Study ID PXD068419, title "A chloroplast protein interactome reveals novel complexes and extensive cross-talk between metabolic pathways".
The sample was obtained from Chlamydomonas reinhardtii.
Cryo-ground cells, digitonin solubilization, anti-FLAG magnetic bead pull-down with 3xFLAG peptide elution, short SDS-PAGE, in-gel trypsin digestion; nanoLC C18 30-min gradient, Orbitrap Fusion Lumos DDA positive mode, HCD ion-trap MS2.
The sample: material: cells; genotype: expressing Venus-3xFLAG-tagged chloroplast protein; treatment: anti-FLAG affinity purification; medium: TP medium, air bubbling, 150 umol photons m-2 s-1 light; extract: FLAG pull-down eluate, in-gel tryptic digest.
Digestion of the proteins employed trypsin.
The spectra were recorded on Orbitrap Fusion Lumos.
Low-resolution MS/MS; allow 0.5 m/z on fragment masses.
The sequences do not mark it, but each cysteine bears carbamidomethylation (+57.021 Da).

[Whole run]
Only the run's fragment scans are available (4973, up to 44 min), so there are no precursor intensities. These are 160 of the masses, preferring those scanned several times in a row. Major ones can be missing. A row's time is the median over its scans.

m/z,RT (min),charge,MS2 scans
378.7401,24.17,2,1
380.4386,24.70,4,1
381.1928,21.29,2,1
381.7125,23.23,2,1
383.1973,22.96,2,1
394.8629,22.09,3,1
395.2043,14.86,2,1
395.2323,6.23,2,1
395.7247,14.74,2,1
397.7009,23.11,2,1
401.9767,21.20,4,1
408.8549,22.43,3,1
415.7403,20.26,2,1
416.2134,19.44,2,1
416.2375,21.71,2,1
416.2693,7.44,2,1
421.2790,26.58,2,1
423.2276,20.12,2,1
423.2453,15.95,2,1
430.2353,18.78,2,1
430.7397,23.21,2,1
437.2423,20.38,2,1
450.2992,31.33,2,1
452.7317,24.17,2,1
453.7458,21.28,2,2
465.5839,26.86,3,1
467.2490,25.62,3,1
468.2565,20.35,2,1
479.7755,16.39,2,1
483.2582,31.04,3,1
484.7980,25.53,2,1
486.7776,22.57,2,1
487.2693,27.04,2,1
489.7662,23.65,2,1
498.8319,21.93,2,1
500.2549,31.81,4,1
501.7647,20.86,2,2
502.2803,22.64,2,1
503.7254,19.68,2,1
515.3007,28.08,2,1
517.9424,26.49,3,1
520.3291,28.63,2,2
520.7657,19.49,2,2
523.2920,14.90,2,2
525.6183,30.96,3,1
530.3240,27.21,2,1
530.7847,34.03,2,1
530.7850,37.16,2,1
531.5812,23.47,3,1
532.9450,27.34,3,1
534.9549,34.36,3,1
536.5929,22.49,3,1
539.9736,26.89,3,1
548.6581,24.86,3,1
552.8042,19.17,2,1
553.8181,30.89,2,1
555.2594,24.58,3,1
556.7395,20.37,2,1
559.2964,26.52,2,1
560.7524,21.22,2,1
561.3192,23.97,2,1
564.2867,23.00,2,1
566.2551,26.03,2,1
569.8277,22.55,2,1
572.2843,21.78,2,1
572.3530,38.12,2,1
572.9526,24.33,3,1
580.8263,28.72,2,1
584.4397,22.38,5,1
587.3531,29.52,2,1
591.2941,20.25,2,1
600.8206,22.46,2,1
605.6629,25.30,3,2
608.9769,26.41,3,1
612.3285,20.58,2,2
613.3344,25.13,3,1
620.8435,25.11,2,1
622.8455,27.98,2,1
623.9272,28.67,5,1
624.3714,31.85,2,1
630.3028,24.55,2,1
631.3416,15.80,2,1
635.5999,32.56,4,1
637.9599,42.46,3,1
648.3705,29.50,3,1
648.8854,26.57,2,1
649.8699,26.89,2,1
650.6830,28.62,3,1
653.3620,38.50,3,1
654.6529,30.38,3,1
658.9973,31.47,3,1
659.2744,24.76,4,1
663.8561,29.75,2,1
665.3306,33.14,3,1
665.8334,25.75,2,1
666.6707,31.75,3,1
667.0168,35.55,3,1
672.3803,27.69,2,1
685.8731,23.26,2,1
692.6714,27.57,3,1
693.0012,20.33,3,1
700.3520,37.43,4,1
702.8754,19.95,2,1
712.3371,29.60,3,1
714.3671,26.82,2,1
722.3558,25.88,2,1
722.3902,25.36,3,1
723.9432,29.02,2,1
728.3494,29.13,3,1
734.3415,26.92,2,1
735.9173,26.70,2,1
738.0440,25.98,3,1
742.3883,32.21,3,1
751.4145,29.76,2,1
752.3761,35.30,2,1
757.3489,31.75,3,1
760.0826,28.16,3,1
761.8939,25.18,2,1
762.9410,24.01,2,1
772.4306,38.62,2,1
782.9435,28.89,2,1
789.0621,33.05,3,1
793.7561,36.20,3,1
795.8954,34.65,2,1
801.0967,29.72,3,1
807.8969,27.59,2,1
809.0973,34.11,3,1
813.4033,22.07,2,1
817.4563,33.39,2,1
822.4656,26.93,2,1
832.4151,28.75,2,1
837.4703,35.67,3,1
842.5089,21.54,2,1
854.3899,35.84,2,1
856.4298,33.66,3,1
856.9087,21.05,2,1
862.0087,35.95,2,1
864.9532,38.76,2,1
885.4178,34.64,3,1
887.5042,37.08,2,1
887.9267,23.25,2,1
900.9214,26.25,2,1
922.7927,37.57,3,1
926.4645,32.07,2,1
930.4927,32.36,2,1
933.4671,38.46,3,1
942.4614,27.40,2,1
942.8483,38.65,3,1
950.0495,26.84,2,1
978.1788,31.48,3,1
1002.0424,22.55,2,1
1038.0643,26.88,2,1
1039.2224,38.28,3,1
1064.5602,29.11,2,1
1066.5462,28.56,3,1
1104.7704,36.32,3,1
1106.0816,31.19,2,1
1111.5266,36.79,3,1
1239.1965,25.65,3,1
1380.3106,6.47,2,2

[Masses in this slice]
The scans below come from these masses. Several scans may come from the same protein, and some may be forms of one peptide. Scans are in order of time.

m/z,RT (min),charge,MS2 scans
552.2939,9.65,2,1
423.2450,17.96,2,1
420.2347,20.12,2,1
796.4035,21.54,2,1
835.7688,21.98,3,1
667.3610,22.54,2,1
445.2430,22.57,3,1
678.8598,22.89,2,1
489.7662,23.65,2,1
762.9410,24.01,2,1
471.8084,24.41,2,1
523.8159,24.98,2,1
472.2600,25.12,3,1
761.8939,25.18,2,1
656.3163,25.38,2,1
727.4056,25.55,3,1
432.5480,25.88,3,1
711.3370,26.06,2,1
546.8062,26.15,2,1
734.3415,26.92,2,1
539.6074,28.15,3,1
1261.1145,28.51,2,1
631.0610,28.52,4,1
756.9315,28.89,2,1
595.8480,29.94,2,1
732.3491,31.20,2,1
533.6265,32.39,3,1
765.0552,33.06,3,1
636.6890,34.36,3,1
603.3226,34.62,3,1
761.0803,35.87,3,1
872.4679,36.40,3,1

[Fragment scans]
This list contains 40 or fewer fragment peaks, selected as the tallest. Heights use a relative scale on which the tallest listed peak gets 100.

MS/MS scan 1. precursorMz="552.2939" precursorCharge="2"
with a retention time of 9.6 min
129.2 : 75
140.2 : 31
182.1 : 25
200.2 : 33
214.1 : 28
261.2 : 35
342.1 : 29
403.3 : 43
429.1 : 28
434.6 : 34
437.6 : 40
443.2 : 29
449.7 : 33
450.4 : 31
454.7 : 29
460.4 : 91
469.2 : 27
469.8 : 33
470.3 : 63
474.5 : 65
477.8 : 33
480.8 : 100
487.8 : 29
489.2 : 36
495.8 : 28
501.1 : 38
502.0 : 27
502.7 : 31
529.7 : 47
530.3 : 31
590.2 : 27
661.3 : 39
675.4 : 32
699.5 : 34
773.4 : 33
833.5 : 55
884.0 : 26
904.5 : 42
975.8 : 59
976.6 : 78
Rank 1: KAAASSGAGAAGGK (high)
From: U1-type domain-containing protein (CHLRE_02g088700v5, A0A2K3E139)
Marked peaks:
129.2 y1-H2O
182.1 b2-H2O
200.2 b2
261.2 y3
342.1 b4 or b9-H2O(2+)
403.3 y5
429.1 b5
460.4 y6
675.4 y9
833.5 y11
904.5 y12
975.8 y13

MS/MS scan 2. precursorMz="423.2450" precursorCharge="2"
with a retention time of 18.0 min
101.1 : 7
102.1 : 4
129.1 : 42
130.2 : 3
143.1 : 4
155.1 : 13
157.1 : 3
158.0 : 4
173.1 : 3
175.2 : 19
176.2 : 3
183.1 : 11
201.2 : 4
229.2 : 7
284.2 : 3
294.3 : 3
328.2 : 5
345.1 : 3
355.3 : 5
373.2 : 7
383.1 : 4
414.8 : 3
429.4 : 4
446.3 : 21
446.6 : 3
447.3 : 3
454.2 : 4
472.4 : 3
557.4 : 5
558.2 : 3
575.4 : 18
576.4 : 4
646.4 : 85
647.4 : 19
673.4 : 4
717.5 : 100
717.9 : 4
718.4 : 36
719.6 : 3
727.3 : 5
Rank 1: KAAETVAR (high)
From: Small ribosomal subunit protein uS11c (rps11, Q7YKX3)
Marked peaks:
101.1 a1
157.1 y1-H2O
158.0 y1-NH3
175.2 y1
183.1 b2-NH3
229.2 y2-NH3
328.2 y3-NH3
345.1 y3
429.4 y4-NH3
446.3 y4
557.4 y5-H2O
575.4 y5
576.4 y5 isotope
646.4 y6
647.4 y6 isotope
717.5 y7

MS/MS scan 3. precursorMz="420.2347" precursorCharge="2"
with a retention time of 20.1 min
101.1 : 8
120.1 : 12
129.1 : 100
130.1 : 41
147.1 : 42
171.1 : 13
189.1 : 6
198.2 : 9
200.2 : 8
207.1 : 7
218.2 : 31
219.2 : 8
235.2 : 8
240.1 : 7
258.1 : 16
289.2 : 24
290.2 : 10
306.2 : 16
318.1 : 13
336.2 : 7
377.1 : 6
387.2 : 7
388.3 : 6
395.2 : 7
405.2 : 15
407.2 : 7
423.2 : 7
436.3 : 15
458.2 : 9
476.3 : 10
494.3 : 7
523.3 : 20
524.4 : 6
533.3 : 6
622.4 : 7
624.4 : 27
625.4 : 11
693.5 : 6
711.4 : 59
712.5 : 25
Rank 1: KSTSFAAK (high)
From: Small ribosomal subunit protein uS11c (rps11, Q7YKX3)
Marked peaks:
101.1 a1
120.1 imm(F)
129.1 y1-H2O
147.1 y1
198.2 b2-H2O
200.2 y2-H2O
218.2 y2
289.2 y3 or a3
387.2 b4-NH3
436.3 y4
523.3 y5
524.4 y5 isotope
533.3 b5-H2O
622.4 b6
624.4 y6
625.4 y6 isotope
711.4 y7
712.5 y7 isotope

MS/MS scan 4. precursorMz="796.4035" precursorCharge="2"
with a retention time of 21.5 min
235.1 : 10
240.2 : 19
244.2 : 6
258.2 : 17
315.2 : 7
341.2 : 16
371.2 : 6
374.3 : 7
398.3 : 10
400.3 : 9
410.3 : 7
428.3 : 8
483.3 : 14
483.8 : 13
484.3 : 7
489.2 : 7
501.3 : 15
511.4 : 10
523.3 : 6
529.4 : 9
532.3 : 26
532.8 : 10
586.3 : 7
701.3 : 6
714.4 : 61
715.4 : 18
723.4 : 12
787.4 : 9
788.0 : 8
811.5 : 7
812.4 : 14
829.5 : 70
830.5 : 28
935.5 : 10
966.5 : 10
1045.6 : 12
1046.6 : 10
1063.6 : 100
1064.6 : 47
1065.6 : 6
Rank 1: EKTGIPHN[Deamidated]GCRPPK (fairly high)
From: Small ribosomal subunit protein uS11c (rps11, Q7YKX3)
Marked peaks:
240.2 b2-H2O
244.2 y2
258.2 b2
341.2 y3 or b3-H2O
398.3 b4-H2O
483.8 y8(2+)
501.3 a5
511.4 b5-H2O
529.4 b5
532.3 y9(2+)
714.4 y6
715.4 y6 isotope
787.4 precursor-H2O(2+)
811.5 y7-H2O
812.4 y7-NH3
829.5 y7
830.5 y7 isotope
935.5 b9
966.5 y8
1045.6 y9-H2O
1063.6 y9
1064.6 y9 isotope

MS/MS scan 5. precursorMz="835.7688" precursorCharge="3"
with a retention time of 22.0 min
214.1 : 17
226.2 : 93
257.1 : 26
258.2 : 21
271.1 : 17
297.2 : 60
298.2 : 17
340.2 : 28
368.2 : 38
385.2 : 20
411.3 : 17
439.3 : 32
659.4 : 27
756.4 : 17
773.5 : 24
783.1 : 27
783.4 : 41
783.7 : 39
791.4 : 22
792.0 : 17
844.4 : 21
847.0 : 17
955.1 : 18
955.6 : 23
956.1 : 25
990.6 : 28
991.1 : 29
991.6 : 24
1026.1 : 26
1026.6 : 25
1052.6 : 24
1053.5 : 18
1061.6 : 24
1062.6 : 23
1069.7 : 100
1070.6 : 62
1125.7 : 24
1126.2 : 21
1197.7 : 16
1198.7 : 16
Rank 1: GTPGAAAAAQQAAGGKKPQANAGQQQK (fairly high)
From: U1-type domain-containing protein (CHLRE_02g088700v5, A0A2K3E139)
Marked peaks:
385.2 y3-H2O
659.4 y6
756.4 y15(2+) or y7-NH3
773.5 y7
783.4 y25(3+)
791.4 y16(2+)
844.4 y8
955.1 y19(2+)
990.6 y20(2+)
1026.1 y21(2+)
1061.6 y22(2+)
1069.7 y10
1070.6 y10 isotope
1125.7 y24(2+)
1197.7 y11

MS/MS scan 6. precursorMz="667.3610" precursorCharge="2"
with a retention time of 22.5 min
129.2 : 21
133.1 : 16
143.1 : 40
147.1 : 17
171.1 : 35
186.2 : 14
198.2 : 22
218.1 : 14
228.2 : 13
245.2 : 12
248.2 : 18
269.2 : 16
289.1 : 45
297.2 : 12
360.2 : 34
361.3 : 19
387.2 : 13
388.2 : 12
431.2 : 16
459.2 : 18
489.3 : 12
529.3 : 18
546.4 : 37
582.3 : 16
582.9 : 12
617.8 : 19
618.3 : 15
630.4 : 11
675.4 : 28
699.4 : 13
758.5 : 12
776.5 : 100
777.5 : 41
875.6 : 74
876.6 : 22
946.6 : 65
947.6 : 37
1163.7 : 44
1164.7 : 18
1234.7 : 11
Rank 1: VAGCAVTEGKLTK (high)
From: Translation initiation factor IF-2, chloroplastic (CHLRE_07g341850v5, A0A2K3DKN2)
Marked peaks:
129.2 y1-H2O
143.1 a2
147.1 y1
171.1 b2
228.2 b3
248.2 y2
360.2 a4
361.3 y3
388.2 b4
431.2 a5
459.2 b5
489.3 y4
529.3 y5-NH3
546.4 y5
582.3 y11(2+)
617.8 y12(2+)
675.4 y6
758.5 y7-H2O
776.5 y7
777.5 y7 isotope
875.6 y8
876.6 y8 isotope
946.6 y9
947.6 y9 isotope
1163.7 y11
1164.7 y11 isotope
1234.7 y12

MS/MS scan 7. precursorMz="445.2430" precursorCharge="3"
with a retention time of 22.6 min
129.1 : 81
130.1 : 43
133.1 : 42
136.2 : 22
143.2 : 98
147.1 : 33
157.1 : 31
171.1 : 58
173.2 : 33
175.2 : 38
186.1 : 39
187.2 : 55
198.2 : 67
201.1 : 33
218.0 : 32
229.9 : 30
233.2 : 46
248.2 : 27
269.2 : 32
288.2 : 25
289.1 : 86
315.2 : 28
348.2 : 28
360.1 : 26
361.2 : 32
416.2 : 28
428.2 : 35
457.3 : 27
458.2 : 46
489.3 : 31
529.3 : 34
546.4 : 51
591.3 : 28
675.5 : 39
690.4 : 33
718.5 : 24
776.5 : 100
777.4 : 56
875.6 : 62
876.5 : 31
The same neutral mass as scan 6, at another charge and at about the same time. Shared peaks include scan 6's y1, y2, y3, y4, y5, y6, y7 and y8.
Rank 1: VAGCAVTEGKLTK (high)
From: Translation initiation factor IF-2, chloroplastic (CHLRE_07g341850v5, A0A2K3DKN2)
Marked peaks:
129.1 y1-H2O
143.2 a2
147.1 y1
171.1 b2
248.2 y2
360.1 a4
361.2 y3
489.3 y4
546.4 y5
675.5 y6
776.5 y7
777.4 y7 isotope
875.6 y8
876.5 y8 isotope

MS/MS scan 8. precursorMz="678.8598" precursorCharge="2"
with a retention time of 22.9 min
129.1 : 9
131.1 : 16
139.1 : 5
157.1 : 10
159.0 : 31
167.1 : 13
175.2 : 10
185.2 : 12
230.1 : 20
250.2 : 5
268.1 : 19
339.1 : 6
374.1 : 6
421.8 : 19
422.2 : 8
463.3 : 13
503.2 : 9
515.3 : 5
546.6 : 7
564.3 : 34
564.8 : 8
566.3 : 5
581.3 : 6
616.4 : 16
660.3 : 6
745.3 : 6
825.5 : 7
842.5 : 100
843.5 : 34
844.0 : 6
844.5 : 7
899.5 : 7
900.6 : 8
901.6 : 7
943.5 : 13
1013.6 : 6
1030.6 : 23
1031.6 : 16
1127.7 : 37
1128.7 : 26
Rank 1: SAAPSTPELEAKR (high)
From: 38 kDa RNA-binding protein (RB38, Q6EMK7)
Marked peaks:
131.1 a2
157.1 y1-H2O
159.0 b2
175.2 y1
230.1 b3
374.1 y3
421.8 y7(2+)
463.3 y8-H2O(2+)
503.2 y4
515.3 b6
564.3 y10(2+)
616.4 y5
745.3 y6
825.5 y7-NH3
842.5 y7
843.5 y7 isotope
943.5 y8
1013.6 y9-NH3
1030.6 y9
1031.6 y9 isotope
1127.7 y10
1128.7 y10 isotope

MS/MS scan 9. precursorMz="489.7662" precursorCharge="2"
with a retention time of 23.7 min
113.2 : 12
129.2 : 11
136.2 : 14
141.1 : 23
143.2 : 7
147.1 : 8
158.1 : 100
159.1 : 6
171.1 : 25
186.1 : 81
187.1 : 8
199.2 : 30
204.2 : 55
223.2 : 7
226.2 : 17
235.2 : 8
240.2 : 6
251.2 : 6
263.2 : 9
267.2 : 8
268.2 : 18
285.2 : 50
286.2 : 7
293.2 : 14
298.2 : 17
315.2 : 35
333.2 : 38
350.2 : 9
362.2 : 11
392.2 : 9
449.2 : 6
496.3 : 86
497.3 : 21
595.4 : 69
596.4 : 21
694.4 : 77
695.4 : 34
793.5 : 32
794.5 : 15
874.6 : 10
Rank 1: NAVVVYEGK (high)
From: Translation initiation factor IF-2, chloroplastic (CHLRE_07g341850v5, A0A2K3DKN2)
Marked peaks:
129.2 y1-H2O
136.2 imm(Y)
147.1 y1
158.1 a2
186.1 b2
204.2 y2
267.2 b3-H2O
268.2 b3-NH3
285.2 b3
298.2 y5(2+)
315.2 y3-H2O
333.2 y3
496.3 y4
497.3 y4 isotope
595.4 y5
596.4 y5 isotope
694.4 y6
695.4 y6 isotope
793.5 y7
794.5 y7 isotope

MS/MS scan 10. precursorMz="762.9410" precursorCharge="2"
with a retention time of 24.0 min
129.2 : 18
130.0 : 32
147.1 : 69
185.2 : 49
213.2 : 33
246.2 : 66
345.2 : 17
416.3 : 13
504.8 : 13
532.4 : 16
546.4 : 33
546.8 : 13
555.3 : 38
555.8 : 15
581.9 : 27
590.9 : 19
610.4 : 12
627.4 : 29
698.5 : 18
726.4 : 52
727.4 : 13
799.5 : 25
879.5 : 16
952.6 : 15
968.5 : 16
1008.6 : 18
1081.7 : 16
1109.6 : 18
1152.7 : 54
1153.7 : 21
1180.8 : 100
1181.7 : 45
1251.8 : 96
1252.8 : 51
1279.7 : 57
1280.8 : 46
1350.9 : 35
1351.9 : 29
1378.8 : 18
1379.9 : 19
Rank 1: LVEERVPQGTAVVK (high)
From: Translation initiation factor IF-2, chloroplastic (CHLRE_07g341850v5, A0A2K3DKN2)
Marked peaks:
129.2 y1-H2O
147.1 y1
185.2 a2
213.2 b2
246.2 y2
345.2 y3
416.3 y4
504.8 b9(2+)
555.3 b10(2+)
590.9 b11(2+)
610.4 b5-NH3
627.4 b5
698.5 a6
726.4 b6
727.4 b6 isotope
799.5 y8
1008.6 b9
1081.7 a10
1109.6 b10
1180.8 b11
1181.7 b11 isotope
1279.7 b12
1280.8 b12 isotope
1378.8 b13
1379.9 b13 isotope

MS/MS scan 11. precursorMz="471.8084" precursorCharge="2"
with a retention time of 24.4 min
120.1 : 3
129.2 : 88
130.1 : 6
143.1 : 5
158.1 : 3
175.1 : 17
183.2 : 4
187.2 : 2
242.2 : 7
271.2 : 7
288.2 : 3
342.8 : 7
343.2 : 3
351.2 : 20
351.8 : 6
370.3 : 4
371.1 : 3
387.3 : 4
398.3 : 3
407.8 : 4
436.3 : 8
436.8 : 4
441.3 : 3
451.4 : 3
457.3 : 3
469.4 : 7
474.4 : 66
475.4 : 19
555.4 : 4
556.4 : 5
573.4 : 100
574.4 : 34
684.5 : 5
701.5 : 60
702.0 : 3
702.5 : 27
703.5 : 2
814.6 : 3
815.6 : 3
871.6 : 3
Rank 1: AGIKVSVIR (high)
From: Small ribosomal subunit protein uS11c (rps11, Q7YKX3)
Marked peaks:
129.2 b2
158.1 y1-NH3
175.1 y1
242.2 b3
271.2 y2-NH3
288.2 y2
351.2 y6(2+)
387.3 y3
407.8 y7(2+)
436.3 y8(2+)
451.4 b5-H2O
457.3 y4-NH3
469.4 b5
474.4 y4
475.4 y4 isotope
555.4 y5-H2O
573.4 y5
574.4 y5 isotope
684.5 y6-NH3
701.5 y6
814.6 y7
871.6 y8

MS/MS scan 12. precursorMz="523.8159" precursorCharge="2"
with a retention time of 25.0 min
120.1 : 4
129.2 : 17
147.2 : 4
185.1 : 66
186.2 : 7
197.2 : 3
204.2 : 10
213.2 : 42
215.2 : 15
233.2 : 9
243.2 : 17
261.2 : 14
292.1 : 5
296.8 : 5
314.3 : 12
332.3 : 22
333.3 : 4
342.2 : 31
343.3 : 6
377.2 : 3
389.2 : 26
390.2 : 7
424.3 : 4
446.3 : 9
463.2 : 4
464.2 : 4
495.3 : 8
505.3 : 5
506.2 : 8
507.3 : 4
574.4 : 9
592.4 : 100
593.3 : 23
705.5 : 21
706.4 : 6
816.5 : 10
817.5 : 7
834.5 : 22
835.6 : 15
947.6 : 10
Rank 1: VIEAVQIFK (medium)
From: ENTH domain-containing protein (CHLRE_12g545300v5, A0A2K3D6K4), if the peptide is right
Marked peaks:
120.1 imm(F)
129.2 y1-H2O
147.2 y1
185.1 a2
213.2 b2
314.3 a3
342.2 b3
389.2 y3-H2O
495.3 b5-NH3
705.5 y6
706.4 y6 isotope
816.5 y7-H2O
834.5 y7
835.6 y7 isotope
947.6 y8

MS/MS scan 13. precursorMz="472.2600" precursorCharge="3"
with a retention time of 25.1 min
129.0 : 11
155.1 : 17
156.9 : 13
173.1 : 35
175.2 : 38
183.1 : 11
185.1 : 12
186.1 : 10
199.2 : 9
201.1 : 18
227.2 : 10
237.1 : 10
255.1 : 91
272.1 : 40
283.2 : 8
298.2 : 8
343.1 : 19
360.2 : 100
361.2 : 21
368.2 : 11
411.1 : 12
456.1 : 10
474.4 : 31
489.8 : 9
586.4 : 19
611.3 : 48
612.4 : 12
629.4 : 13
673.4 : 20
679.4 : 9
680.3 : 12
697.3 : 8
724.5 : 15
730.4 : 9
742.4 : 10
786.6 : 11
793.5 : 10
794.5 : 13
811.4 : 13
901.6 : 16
Rank 1: EAANKDLSLIANR (high)
From: Galactose oxidase-like Early set domain-containing protein (CHLRE_17g732350v5, A0A2K3CR29)
Marked peaks:
173.1 a2
175.2 y1
183.1 b2-H2O
201.1 b2
237.1 y4(2+)
272.1 b3
360.2 y3
361.2 y3 isotope
368.2 b4-H2O
586.4 y5
611.3 b6-H2O
612.4 b6-H2O isotope
629.4 b6
673.4 y6
724.5 b7-H2O
742.4 b7
786.6 y7
901.6 y8

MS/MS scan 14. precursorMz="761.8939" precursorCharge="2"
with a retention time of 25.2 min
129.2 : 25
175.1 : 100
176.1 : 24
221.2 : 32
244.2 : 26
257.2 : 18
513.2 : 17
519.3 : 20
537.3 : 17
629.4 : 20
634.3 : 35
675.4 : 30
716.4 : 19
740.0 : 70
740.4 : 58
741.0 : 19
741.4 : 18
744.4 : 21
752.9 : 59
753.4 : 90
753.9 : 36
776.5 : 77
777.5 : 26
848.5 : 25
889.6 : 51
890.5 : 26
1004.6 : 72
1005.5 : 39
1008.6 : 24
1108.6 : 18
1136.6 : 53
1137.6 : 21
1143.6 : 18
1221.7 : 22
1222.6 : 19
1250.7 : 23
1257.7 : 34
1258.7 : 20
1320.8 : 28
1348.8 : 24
Rank 1: FTNRDITCQIVR (high)
From: Large ribosomal subunit protein uL18 C-terminal eukaryotes domain-containing protein (CHLRE_14g621450v5, A8HP55)
Marked peaks:
175.1 y1
221.2 a2
257.2 y2-NH3
519.3 b4
634.3 b5
675.4 y5
752.9 precursor-H2O(2+)
776.5 y6
777.5 y6 isotope
848.5 b7
889.6 y7
890.5 y7 isotope
1004.6 y8
1005.5 y8 isotope
1008.6 b8
1108.6 a9
1136.6 b9
1137.6 b9 isotope
1143.6 y9-NH3
1221.7 a10
1257.7 y10-NH3
1258.7 y10-NH3 isotope
1320.8 a11
1348.8 b11

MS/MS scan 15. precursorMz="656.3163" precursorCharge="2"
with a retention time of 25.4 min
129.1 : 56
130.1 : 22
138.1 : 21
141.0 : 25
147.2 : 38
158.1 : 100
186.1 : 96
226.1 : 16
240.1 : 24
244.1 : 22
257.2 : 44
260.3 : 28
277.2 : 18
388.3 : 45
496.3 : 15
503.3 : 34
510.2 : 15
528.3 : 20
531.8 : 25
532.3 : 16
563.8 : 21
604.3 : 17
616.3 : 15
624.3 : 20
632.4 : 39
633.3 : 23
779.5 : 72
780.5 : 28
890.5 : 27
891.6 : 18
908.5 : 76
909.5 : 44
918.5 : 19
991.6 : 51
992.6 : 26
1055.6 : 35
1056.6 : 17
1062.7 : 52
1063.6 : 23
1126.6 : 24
Rank 1: NAAM[Oxidation]EFEDKLK (high)
From: Translation initiation factor IF-2, chloroplastic (CHLRE_07g341850v5, A0A2K3DKN2)
Marked peaks:
129.1 y1-H2O
147.2 y1
158.1 a2
186.1 b2
240.1 b3-NH3
257.2 b3
260.3 y2
388.3 y3
503.3 y4
528.3 y8(2+)
563.8 y9(2+)
632.4 y5
779.5 y6
780.5 y6 isotope
890.5 y7-H2O
891.6 y7-H2O isotope
908.5 y7
909.5 y7 isotope
1055.6 y8
1056.6 y8 isotope
1126.6 y9

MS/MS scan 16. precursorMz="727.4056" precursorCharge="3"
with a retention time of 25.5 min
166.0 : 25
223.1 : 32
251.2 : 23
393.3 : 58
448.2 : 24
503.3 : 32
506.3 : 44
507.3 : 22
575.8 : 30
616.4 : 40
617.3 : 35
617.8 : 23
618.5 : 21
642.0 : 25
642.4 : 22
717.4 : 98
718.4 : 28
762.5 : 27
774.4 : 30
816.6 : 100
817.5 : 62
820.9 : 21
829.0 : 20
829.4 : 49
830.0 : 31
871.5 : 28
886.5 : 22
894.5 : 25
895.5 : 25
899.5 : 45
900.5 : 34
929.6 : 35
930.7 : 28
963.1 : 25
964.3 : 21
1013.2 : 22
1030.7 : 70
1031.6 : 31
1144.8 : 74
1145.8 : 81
Rank 1: GVVHIQAGHHNTIVTITNIR (high)
From: Small ribosomal subunit protein uS11c (rps11, Q7YKX3)
Marked peaks:
393.3 b4
503.3 y4
506.3 b5
575.8 b11(2+)
616.4 y5
617.8 b12-NH3(2+) or b12-H2O(2+)
642.4 y17(3+)
717.4 y6
718.4 y6 isotope
762.5 b8
816.6 y7
817.5 y7 isotope
829.0 y15-H2O(2+)
871.5 a9
894.5 y16(2+)
899.5 b9
929.6 y8
963.1 y17(2+)
1030.7 y9
1031.6 y9 isotope
1144.8 y10

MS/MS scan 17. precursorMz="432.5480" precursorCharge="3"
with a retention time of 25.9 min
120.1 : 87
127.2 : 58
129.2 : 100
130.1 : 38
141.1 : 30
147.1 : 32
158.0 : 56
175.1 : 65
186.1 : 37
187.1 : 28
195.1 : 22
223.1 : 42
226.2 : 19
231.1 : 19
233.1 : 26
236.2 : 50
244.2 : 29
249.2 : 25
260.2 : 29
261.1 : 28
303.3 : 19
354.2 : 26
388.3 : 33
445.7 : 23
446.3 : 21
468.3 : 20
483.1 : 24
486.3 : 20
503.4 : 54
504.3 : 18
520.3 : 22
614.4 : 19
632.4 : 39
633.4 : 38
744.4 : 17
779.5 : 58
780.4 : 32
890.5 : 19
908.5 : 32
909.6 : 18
Against scan 15, this peptide measures about 16.00 Da lighter. Shared peaks include that scan's b2, y1, y2, y4, y5, y6 and y7. Shifted by that mass, divided by the ion's charge: scan 15's y8(2+) to 520.3.
Rank 1: NAAMEFEDKLK (high)
From: Translation initiation factor IF-2, chloroplastic (CHLRE_07g341850v5, A0A2K3DKN2)
Marked peaks:
120.1 imm(F)
129.2 y1-H2O
147.1 y1
158.0 a2
186.1 b2
260.2 y2
388.3 y3 or b4
445.7 b8-H2O(2+) or y7-H2O(2+)
486.3 y4-NH3
503.4 y4
504.3 y4 isotope
520.3 y8(2+)
614.4 y5-H2O
632.4 y5
779.5 y6
780.4 y6 isotope
908.5 y7
909.6 y7 isotope

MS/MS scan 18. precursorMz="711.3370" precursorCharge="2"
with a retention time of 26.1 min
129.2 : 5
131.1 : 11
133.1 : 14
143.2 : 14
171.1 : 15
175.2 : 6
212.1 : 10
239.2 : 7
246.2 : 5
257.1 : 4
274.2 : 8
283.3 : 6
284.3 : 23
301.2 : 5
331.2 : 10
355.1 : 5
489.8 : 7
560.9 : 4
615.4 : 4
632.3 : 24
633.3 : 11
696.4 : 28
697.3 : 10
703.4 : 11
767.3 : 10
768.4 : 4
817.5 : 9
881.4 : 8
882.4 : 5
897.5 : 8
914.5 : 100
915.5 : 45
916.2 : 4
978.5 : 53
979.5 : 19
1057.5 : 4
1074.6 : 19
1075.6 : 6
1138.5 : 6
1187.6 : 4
Rank 1: GLLCPNAPNM[Oxidation]YR (high)
From: Autolysin (P31178)
Marked peaks:
143.2 a2
171.1 b2
175.2 y1
284.3 b3
489.8 y8(2+)
696.4 y5
697.3 y5 isotope
767.3 y6
768.4 y6 isotope
881.4 y7
882.4 y7 isotope
978.5 y8
979.5 y8 isotope
1138.5 y9

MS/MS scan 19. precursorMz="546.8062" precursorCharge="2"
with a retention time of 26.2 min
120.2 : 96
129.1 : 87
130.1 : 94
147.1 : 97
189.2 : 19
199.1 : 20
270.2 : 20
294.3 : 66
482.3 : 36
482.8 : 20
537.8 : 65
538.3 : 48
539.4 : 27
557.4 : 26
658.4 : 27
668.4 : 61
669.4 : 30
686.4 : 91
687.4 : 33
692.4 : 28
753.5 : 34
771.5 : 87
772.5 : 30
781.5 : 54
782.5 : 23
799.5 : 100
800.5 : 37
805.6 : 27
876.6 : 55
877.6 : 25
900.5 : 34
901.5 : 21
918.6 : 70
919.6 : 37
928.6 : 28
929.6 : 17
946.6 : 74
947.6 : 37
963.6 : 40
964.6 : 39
Rank 1: ESAIREIFK (high)
From: Small ribosomal subunit protein uS11c (rps11, Q7YKX3)
Marked peaks:
120.2 imm(F)
129.1 y1-H2O
147.1 y1
189.2 a2
199.1 b2-H2O
270.2 b3-H2O
294.3 y2
482.3 y8(2+)
537.8 precursor-H2O(2+)
557.4 b5
658.4 a6
668.4 b6-H2O
669.4 b6-H2O isotope
686.4 b6
687.4 b6 isotope
692.4 y5
781.5 b7-H2O
799.5 b7
800.5 b7 isotope
805.6 y6
876.6 y7
877.6 y7 isotope
928.6 b8-H2O
946.6 b8
947.6 b8 isotope
963.6 y8

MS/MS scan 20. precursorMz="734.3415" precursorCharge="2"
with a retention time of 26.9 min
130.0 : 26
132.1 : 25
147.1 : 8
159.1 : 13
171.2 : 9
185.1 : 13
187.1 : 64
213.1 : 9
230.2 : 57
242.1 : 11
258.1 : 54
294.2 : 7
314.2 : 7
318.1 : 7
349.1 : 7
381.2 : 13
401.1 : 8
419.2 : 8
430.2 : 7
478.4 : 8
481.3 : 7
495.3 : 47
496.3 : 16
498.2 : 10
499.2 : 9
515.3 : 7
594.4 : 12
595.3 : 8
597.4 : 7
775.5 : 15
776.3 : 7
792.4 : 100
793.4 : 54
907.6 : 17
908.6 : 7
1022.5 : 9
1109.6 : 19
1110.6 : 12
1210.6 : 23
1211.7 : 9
Rank 1: AWTSDDPTVNSFK (high)
From: U1-type domain-containing protein (CHLRE_02g088700v5, A0A2K3E139)
Marked peaks:
130.0 y1-NH3
147.1 y1
159.1 imm(W)
230.2 a2
258.1 b2
294.2 y2
381.2 y3
495.3 y4
496.3 y4 isotope
594.4 y5
775.5 y7-NH3
776.3 y7-NH3 isotope
792.4 y7
793.4 y7 isotope
907.6 y8
908.6 y8 isotope
1022.5 y9
1109.6 y10
1110.6 y10 isotope
1210.6 y11
1211.7 y11 isotope

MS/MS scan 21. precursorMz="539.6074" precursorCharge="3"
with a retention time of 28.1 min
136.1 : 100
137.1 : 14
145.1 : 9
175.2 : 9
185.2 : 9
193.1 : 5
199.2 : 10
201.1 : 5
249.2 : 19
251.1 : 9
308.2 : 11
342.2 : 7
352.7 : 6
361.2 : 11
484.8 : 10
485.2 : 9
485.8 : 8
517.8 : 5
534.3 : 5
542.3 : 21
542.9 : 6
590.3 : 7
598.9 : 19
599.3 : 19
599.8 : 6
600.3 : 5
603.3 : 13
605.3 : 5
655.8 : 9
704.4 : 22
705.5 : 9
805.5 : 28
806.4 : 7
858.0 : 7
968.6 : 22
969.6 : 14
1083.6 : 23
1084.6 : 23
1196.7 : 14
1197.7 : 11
Rank 1: SGYILDYTTNKWR (high)
From: Galactose oxidase-like Early set domain-containing protein (CHLRE_17g732350v5, A0A2K3CR29)
Marked peaks:
136.1 imm(Y)
145.1 b2
175.2 y1
308.2 b3
352.7 y5(2+)
361.2 y2
484.8 y7(2+)
534.3 b5
542.3 y8(2+)
598.9 y9(2+)
603.3 y4
655.8 y10(2+)
704.4 y5
705.5 y5 isotope
805.5 y6
806.4 y6 isotope
968.6 y7
969.6 y7 isotope
1083.6 y8
1196.7 y9
1197.7 y9 isotope

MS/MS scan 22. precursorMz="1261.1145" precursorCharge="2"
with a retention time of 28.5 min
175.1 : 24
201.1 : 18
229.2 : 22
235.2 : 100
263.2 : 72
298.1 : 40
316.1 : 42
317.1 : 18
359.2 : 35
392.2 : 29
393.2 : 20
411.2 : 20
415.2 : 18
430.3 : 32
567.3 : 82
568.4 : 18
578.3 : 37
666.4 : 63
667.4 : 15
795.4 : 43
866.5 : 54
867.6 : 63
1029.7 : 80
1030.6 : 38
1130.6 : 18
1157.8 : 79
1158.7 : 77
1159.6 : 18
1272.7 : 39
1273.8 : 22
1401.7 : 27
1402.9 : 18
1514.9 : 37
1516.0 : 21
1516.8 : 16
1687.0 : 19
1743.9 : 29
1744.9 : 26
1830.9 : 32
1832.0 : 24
Rank 1: YVEADLSGGDLEDKYAEVHAAIR (high)
From: Large ribosomal subunit protein uL18 C-terminal eukaryotes domain-containing protein (CHLRE_14g621450v5, A8HP55)
Marked peaks:
175.1 y1
235.2 a2
263.2 b2
359.2 y3
392.2 b3
430.3 y4
567.3 y5
568.4 y5 isotope
578.3 b5
666.4 y6
667.4 y6 isotope
795.4 y7
866.5 y8
1029.7 y9
1030.6 y9 isotope
1157.8 y10
1272.7 y11
1273.8 y11 isotope
1401.7 y12
1402.9 y12 isotope
1514.9 y13
1516.0 y13 isotope
1687.0 y15
1743.9 y16
1744.9 y16 isotope
1830.9 y17
1832.0 y17 isotope

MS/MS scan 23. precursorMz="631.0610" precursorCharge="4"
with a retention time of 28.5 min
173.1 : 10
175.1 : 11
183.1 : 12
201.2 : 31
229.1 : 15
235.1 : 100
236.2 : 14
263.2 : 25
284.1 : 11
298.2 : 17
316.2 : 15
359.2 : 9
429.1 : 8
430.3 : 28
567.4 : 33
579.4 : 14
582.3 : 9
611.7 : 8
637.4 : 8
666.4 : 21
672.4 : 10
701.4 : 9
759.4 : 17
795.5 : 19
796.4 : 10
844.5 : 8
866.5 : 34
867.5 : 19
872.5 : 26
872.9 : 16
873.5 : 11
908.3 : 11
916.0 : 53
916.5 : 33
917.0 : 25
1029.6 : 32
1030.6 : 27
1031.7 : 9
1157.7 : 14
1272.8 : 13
Same neutral mass as scan 22, in a different charge state and at about the same time. The peaks in common include that scan's y4, y5, y6, y7, y8, y9, y10 and y11.
Rank 1: YVEADLSGGDLEDKYAEVHAAIR (high)
From: Large ribosomal subunit protein uL18 C-terminal eukaryotes domain-containing protein (CHLRE_14g621450v5, A8HP55)
Marked peaks:
175.1 y1
235.1 a2
263.2 b2
284.1 y5(2+)
359.2 y3
430.3 y4
567.4 y5
579.4 y10(2+)
582.3 y16(3+)
666.4 y6
701.4 y12(2+)
795.5 y7
796.4 y7 isotope
866.5 y8
867.5 y8 isotope
872.5 y16(2+)
916.0 y17(2+)
1029.6 y9
1157.7 y10
1272.8 y11

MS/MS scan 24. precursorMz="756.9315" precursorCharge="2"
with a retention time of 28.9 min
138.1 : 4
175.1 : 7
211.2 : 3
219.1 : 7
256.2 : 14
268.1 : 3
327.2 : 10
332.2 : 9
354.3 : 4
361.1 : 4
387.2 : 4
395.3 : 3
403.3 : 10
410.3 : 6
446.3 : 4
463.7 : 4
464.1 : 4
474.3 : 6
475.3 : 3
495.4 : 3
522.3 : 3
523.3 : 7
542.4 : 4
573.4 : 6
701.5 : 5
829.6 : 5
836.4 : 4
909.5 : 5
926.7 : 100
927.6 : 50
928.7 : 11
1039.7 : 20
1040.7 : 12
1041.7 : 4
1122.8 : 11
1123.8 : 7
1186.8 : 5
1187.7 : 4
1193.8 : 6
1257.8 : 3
Rank 1: AALAM[Oxidation]LPQQSVVLR (high)
From: Translation initiation factor IF-2, chloroplastic (CHLRE_07g341850v5, A0A2K3DKN2)
Marked peaks:
175.1 y1
256.2 b3
327.2 b4
387.2 y3
446.3 a5
463.7 y8(2+)
474.3 b5
573.4 y5
701.5 y6
829.6 y7
909.5 y8-NH3
926.7 y8
927.6 y8 isotope
1039.7 y9
1040.7 y9 isotope
1186.8 y10
1187.7 y10 isotope
1257.8 y11

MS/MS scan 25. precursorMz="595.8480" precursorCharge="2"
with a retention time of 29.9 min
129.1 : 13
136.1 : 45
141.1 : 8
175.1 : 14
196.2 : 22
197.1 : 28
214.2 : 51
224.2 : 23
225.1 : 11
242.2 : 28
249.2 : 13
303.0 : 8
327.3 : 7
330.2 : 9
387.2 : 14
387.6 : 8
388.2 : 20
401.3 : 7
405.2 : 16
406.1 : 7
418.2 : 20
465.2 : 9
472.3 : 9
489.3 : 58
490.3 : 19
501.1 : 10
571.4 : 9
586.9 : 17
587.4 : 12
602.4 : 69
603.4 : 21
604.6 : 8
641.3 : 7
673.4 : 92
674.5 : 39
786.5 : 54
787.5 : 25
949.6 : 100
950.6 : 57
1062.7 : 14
Rank 1: QLYLALAAATR (high)
From: Uncharacterized protein (CHLRE_09g417200v5, A8J538)
Marked peaks:
136.1 imm(Y)
175.1 y1
214.2 a2
224.2 b2-H2O
242.2 b2
330.2 y3-NH3
387.2 b3-H2O
388.2 b3-NH3
401.3 y4-NH3
405.2 b3
418.2 y4
472.3 y5-NH3
489.3 y5
571.4 b5-H2O
586.9 precursor-H2O(2+)
602.4 y6
603.4 y6 isotope
673.4 y7
674.5 y7 isotope
786.5 y8
787.5 y8 isotope
949.6 y9
950.6 y9 isotope
1062.7 y10

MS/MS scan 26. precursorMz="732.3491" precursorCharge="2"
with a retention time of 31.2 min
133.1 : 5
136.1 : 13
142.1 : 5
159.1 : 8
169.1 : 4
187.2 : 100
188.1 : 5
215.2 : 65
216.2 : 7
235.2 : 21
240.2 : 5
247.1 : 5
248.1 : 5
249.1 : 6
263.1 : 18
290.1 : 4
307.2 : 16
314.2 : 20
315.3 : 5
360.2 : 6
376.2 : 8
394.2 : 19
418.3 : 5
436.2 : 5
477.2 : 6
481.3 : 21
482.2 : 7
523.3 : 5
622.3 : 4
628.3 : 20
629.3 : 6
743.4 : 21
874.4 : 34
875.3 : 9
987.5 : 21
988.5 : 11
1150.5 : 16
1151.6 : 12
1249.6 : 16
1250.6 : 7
Rank 1: TIVYIMDFSSCK (high)
From: Autolysin (P31178)
Marked peaks:
136.1 imm(Y)
187.2 a2
215.2 b2
290.1 y2-NH3
307.2 y2
314.2 b3
376.2 y3-H2O
394.2 y3
477.2 b4
481.3 y4
482.2 y4 isotope
628.3 y5
629.3 y5 isotope
743.4 y6
874.4 y7
875.3 y7 isotope
987.5 y8
988.5 y8 isotope
1150.5 y9
1151.6 y9 isotope
1249.6 y10
1250.6 y10 isotope

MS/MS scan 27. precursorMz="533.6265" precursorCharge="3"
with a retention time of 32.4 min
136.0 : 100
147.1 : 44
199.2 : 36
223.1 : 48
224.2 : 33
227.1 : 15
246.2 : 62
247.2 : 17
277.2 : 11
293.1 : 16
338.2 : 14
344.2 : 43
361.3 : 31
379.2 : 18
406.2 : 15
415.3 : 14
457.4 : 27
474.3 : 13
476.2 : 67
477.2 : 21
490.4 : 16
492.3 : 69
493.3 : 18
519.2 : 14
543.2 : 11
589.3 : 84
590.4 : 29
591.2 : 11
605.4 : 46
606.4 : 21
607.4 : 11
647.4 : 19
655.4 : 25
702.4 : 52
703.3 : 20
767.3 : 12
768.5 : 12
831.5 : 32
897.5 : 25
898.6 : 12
Rank 1: SYKIIYELIDDVK (high)
From: Translation initiation factor IF-2, chloroplastic (CHLRE_07g341850v5, A0A2K3DKN2)
Marked peaks:
136.0 imm(Y)
147.1 y1
223.1 a2
246.2 y2
344.2 y3-NH3
361.3 y3
379.2 b3
474.3 b4-H2O
476.2 y4
477.2 y4 isotope
492.3 b4
493.3 b4 isotope
589.3 y5
590.4 y5 isotope
605.4 b5
606.4 b5 isotope
702.4 y6
703.3 y6 isotope
768.5 b6
831.5 y7
897.5 b7
898.6 b7 isotope

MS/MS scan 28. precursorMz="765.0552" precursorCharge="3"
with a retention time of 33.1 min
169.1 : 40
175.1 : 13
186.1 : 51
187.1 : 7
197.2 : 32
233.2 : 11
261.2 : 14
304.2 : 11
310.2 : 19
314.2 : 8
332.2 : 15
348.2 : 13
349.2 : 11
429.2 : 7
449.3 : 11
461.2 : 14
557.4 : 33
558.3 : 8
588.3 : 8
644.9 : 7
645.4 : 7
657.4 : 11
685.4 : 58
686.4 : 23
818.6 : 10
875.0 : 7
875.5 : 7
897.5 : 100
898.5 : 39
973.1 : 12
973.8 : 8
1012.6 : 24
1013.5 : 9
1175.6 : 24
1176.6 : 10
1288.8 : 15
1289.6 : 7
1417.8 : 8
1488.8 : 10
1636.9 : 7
Rank 1: ANYPVLFAELYDPDKPLGDR (high)
From: Galactose oxidase-like Early set domain-containing protein (CHLRE_17g732350v5, A0A2K3CR29)
Marked peaks:
169.1 b2-NH3
175.1 y1
186.1 b2
332.2 b3-NH3
429.2 b4-NH3
449.3 y8(2+)
557.4 y5
558.3 y5 isotope
588.3 y10(2+)
644.9 y11(2+)
685.4 y6
686.4 y6 isotope
818.6 y14(2+)
875.0 y15(2+)
897.5 y8
898.5 y8 isotope
973.1 y17(2+)
1012.6 y9
1013.5 y9 isotope
1175.6 y10
1176.6 y10 isotope
1288.8 y11
1289.6 y11 isotope
1417.8 y12
1488.8 y13

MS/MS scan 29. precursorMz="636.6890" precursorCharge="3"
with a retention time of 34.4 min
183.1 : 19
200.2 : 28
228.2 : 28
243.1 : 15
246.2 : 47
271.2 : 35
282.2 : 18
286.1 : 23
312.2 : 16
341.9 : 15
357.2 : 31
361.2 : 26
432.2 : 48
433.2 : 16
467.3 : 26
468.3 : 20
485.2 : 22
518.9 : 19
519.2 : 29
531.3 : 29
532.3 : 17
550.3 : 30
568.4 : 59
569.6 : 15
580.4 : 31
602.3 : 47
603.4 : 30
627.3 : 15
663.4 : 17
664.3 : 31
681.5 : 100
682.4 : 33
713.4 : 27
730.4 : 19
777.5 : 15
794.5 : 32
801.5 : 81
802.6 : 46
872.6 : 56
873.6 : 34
Rank 1: TPLAGQLLNQAAQAVADVK (high)
From: Actin-related protein (CHLRE_06g249300v5, A0A2K3DLW2)
Marked peaks:
228.2 y2-H2O
246.2 y2
312.2 b3
361.2 y3
432.2 y4
433.2 y4 isotope
519.2 b10(2+)
531.3 y5
550.3 b6-H2O
568.4 b6
602.3 y6
663.4 b7-H2O
664.3 b7-NH3
681.5 b7
682.4 b7 isotope
713.4 y7-NH3
730.4 y7
777.5 b8-NH3
794.5 b8
801.5 y8
802.6 y8 isotope
872.6 y9
873.6 y9 isotope

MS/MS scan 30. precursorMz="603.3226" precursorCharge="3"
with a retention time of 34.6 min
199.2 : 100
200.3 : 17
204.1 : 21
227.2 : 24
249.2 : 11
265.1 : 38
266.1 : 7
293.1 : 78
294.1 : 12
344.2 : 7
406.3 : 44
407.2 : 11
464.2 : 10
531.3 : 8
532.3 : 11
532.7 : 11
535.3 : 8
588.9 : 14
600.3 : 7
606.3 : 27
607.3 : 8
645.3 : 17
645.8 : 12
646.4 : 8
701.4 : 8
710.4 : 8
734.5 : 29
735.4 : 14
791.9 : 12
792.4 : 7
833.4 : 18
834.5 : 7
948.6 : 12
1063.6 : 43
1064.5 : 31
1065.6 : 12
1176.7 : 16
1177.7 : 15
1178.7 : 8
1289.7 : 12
Rank 1: IIYELIDDVKAAMEGK (high)
From: Translation initiation factor IF-2, chloroplastic (CHLRE_07g341850v5, A0A2K3DKN2)
Marked peaks:
199.2 a2
204.1 y2
227.2 b2
464.2 y4
532.3 y10(2+)
535.3 y5
588.9 y11(2+)
606.3 y6
607.3 y6 isotope
645.3 y12(2+)
734.5 y7
735.4 y7 isotope
833.4 y8
834.5 y8 isotope
948.6 y9
1063.6 y10
1064.5 y10 isotope
1176.7 y11
1177.7 y11 isotope
1289.7 y12

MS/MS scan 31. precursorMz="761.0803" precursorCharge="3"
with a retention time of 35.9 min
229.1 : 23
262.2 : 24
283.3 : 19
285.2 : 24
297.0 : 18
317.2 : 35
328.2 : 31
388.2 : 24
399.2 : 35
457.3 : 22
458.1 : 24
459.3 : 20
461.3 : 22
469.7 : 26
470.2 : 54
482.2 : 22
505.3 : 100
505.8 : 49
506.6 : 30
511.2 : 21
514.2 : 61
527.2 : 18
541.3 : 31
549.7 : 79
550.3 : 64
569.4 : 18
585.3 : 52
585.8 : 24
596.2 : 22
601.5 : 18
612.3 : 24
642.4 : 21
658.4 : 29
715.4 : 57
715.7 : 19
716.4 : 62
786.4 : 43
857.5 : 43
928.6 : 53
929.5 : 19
Rank 1: AGGAAATAAAAATAAAALAAAGGAAAAAVK (fairly high)
From: Uncharacterized protein (CHLRE_09g400550v5, A0A2K3DCU4)
Marked peaks:
229.1 y2-NH3 or a4
317.2 y3
328.2 b5
388.2 y4
399.2 b6
459.3 y5
482.2 b7-H2O
549.7 b15(2+)
585.3 b16(2+)
601.5 y7
642.4 b9
658.4 y8
715.4 y9
786.4 y10
857.5 y11
928.6 y12
929.5 y12 isotope

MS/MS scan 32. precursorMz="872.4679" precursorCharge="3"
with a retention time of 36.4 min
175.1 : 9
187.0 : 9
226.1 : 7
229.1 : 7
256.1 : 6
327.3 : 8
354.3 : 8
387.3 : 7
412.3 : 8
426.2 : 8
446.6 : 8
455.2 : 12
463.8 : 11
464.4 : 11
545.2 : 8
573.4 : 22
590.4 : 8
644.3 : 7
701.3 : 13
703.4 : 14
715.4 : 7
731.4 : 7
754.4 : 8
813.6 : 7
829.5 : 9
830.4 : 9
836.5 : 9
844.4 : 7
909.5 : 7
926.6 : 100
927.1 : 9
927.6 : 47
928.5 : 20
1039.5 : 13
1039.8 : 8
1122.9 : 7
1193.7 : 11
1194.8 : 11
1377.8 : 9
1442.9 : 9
Against scan 24, this peptide measures about 1102.53 Da heavier. Recurring here: scan 24's y1, y3, y5, y6, y7, y8, y8(2+) and y9.
Rank 1: ADTSGMVEAIKAALAM[Oxidation]LPQQSVVLR (fairly high)
From: Translation initiation factor IF-2, chloroplastic (CHLRE_07g341850v5, A0A2K3DKN2)
Marked peaks:
175.1 y1
187.0 b2
387.3 y3
463.8 y8(2+)
545.2 b6-H2O
573.4 y5
644.3 b7-H2O
701.3 y6
715.4 b15(2+)
829.5 y7
836.5 b17-H2O(2+)
844.4 b9-H2O
909.5 y8-NH3
926.6 y8
1039.5 y9

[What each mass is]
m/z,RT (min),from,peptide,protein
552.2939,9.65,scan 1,KAAASSGAGAAGGK,U1-type domain-containing protein (A0A2K3E139)
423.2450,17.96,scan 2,KAAETVAR,rps11
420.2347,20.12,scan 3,KSTSFAAK,rps11
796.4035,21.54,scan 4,EKTGIPHN[Deamidated]GCRPPK,rps11
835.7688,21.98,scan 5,GTPGAAAAAQQAAGGKKPQANAGQQQK,U1-type domain-containing protein (A0A2K3E139)
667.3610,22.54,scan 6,VAGCAVTEGKLTK,"Translation initiation factor IF-2, chloroplastic (A0A2K3DKN2)"
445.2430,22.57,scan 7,VAGCAVTEGKLTK,"Translation initiation factor IF-2, chloroplastic (A0A2K3DKN2)"
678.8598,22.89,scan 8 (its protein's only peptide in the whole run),SAAPSTPELEAKR,RB38 (rests on one peptide)
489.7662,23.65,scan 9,NAVVVYEGK,"Translation initiation factor IF-2, chloroplastic (A0A2K3DKN2)"
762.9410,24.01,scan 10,LVEERVPQGTAVVK,"Translation initiation factor IF-2, chloroplastic (A0A2K3DKN2)"
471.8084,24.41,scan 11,AGIKVSVIR,rps11
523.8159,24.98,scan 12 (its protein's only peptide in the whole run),VIEAVQIFK (uncertain),"ENTH domain-containing protein (A0A2K3D6K4), if the peptide is right (rests on one peptide)"
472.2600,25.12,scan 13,EAANKDLSLIANR,Galactose oxidase-like Early set domain-containing protein (A0A2K3CR29)
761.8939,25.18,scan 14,FTNRDITCQIVR,Large ribosomal subunit protein uL18 C-terminal eukaryotes domain-containing protein (A8HP55)
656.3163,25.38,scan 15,NAAM[Oxidation]EFEDKLK,"Translation initiation factor IF-2, chloroplastic (A0A2K3DKN2)"
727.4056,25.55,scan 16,GVVHIQAGHHNTIVTITNIR,rps11
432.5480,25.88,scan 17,NAAMEFEDKLK,"Translation initiation factor IF-2, chloroplastic (A0A2K3DKN2)"
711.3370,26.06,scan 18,GLLCPNAPNM[Oxidation]YR,Autolysin (P31178)
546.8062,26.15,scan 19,ESAIREIFK,rps11
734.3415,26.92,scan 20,AWTSDDPTVNSFK,U1-type domain-containing protein (A0A2K3E139)
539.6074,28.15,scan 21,SGYILDYTTNKWR,Galactose oxidase-like Early set domain-containing protein (A0A2K3CR29)
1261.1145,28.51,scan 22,YVEADLSGGDLEDKYAEVHAAIR,Large ribosomal subunit protein uL18 C-terminal eukaryotes domain-containing protein (A8HP55)
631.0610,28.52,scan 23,YVEADLSGGDLEDKYAEVHAAIR,Large ribosomal subunit protein uL18 C-terminal eukaryotes domain-containing protein (A8HP55)
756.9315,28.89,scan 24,AALAM[Oxidation]LPQQSVVLR,"Translation initiation factor IF-2, chloroplastic (A0A2K3DKN2)"
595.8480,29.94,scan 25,QLYLALAAATR,Uncharacterized protein (A8J538)
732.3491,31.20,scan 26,TIVYIMDFSSCK,Autolysin (P31178)
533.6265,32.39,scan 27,SYKIIYELIDDVK,"Translation initiation factor IF-2, chloroplastic (A0A2K3DKN2)"
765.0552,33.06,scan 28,ANYPVLFAELYDPDKPLGDR,Galactose oxidase-like Early set domain-containing protein (A0A2K3CR29)
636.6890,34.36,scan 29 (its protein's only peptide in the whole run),TPLAGQLLNQAAQAVADVK,Actin-related protein (A0A2K3DLW2) (rests on one peptide)
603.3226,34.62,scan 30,IIYELIDDVKAAMEGK,"Translation initiation factor IF-2, chloroplastic (A0A2K3DKN2)"
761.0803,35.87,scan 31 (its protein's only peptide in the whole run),AGGAAATAAAAATAAAALAAAGGAAAAAVK,Uncharacterized protein (A0A2K3DCU4) (rests on one peptide)
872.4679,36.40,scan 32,ADTSGMVEAIKAALAM[Oxidation]LPQQSVVLR,"Translation initiation factor IF-2, chloroplastic (A0A2K3DKN2)"

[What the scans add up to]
- Scans 1, 5 and 20: 3 peptides of U1-type domain-containing protein (CHLRE_02g088700v5, A0A2K3E139). These scans cover residues 128-140, 387-400 and 423-449 of its 474 residues.
- Scans 2, 3, 4, 11, 16 and 19: 6 peptides of Small ribosomal subunit protein uS11c (rps11, Q7YKX3). These scans cover residues 20-39, 58-73 and 95-126 of its 130 residues.
- Scans 6, 7, 9, 10, 15, 17, 24, 27, 30 and 32: 8 peptides of Translation initiation factor IF-2, chloroplastic (CHLRE_07g341850v5, A0A2K3DKN2). These scans cover residues 706-716, 754-778, 826-844, 847-860, 870-882 and 895-903 of its 966 residues.
- Scans 13, 21 and 28: 3 peptides of Galactose oxidase-like Early set domain-containing protein (CHLRE_17g732350v5, A0A2K3CR29). These scans cover residues 761-773, 816-828 and 894-913 of its 1109 residues.
- Scans 14, 22 and 23: 2 peptides of Large ribosomal subunit protein uL18 C-terminal eukaryotes domain-containing protein (CHLRE_14g621450v5, A8HP55). These scans cover residues 55-66 and 226-248 of its 293 residues.
- Scans 18 and 26: 2 peptides of Autolysin (P31178). These scans cover residues 195-206 and 430-441 of its 638 residues.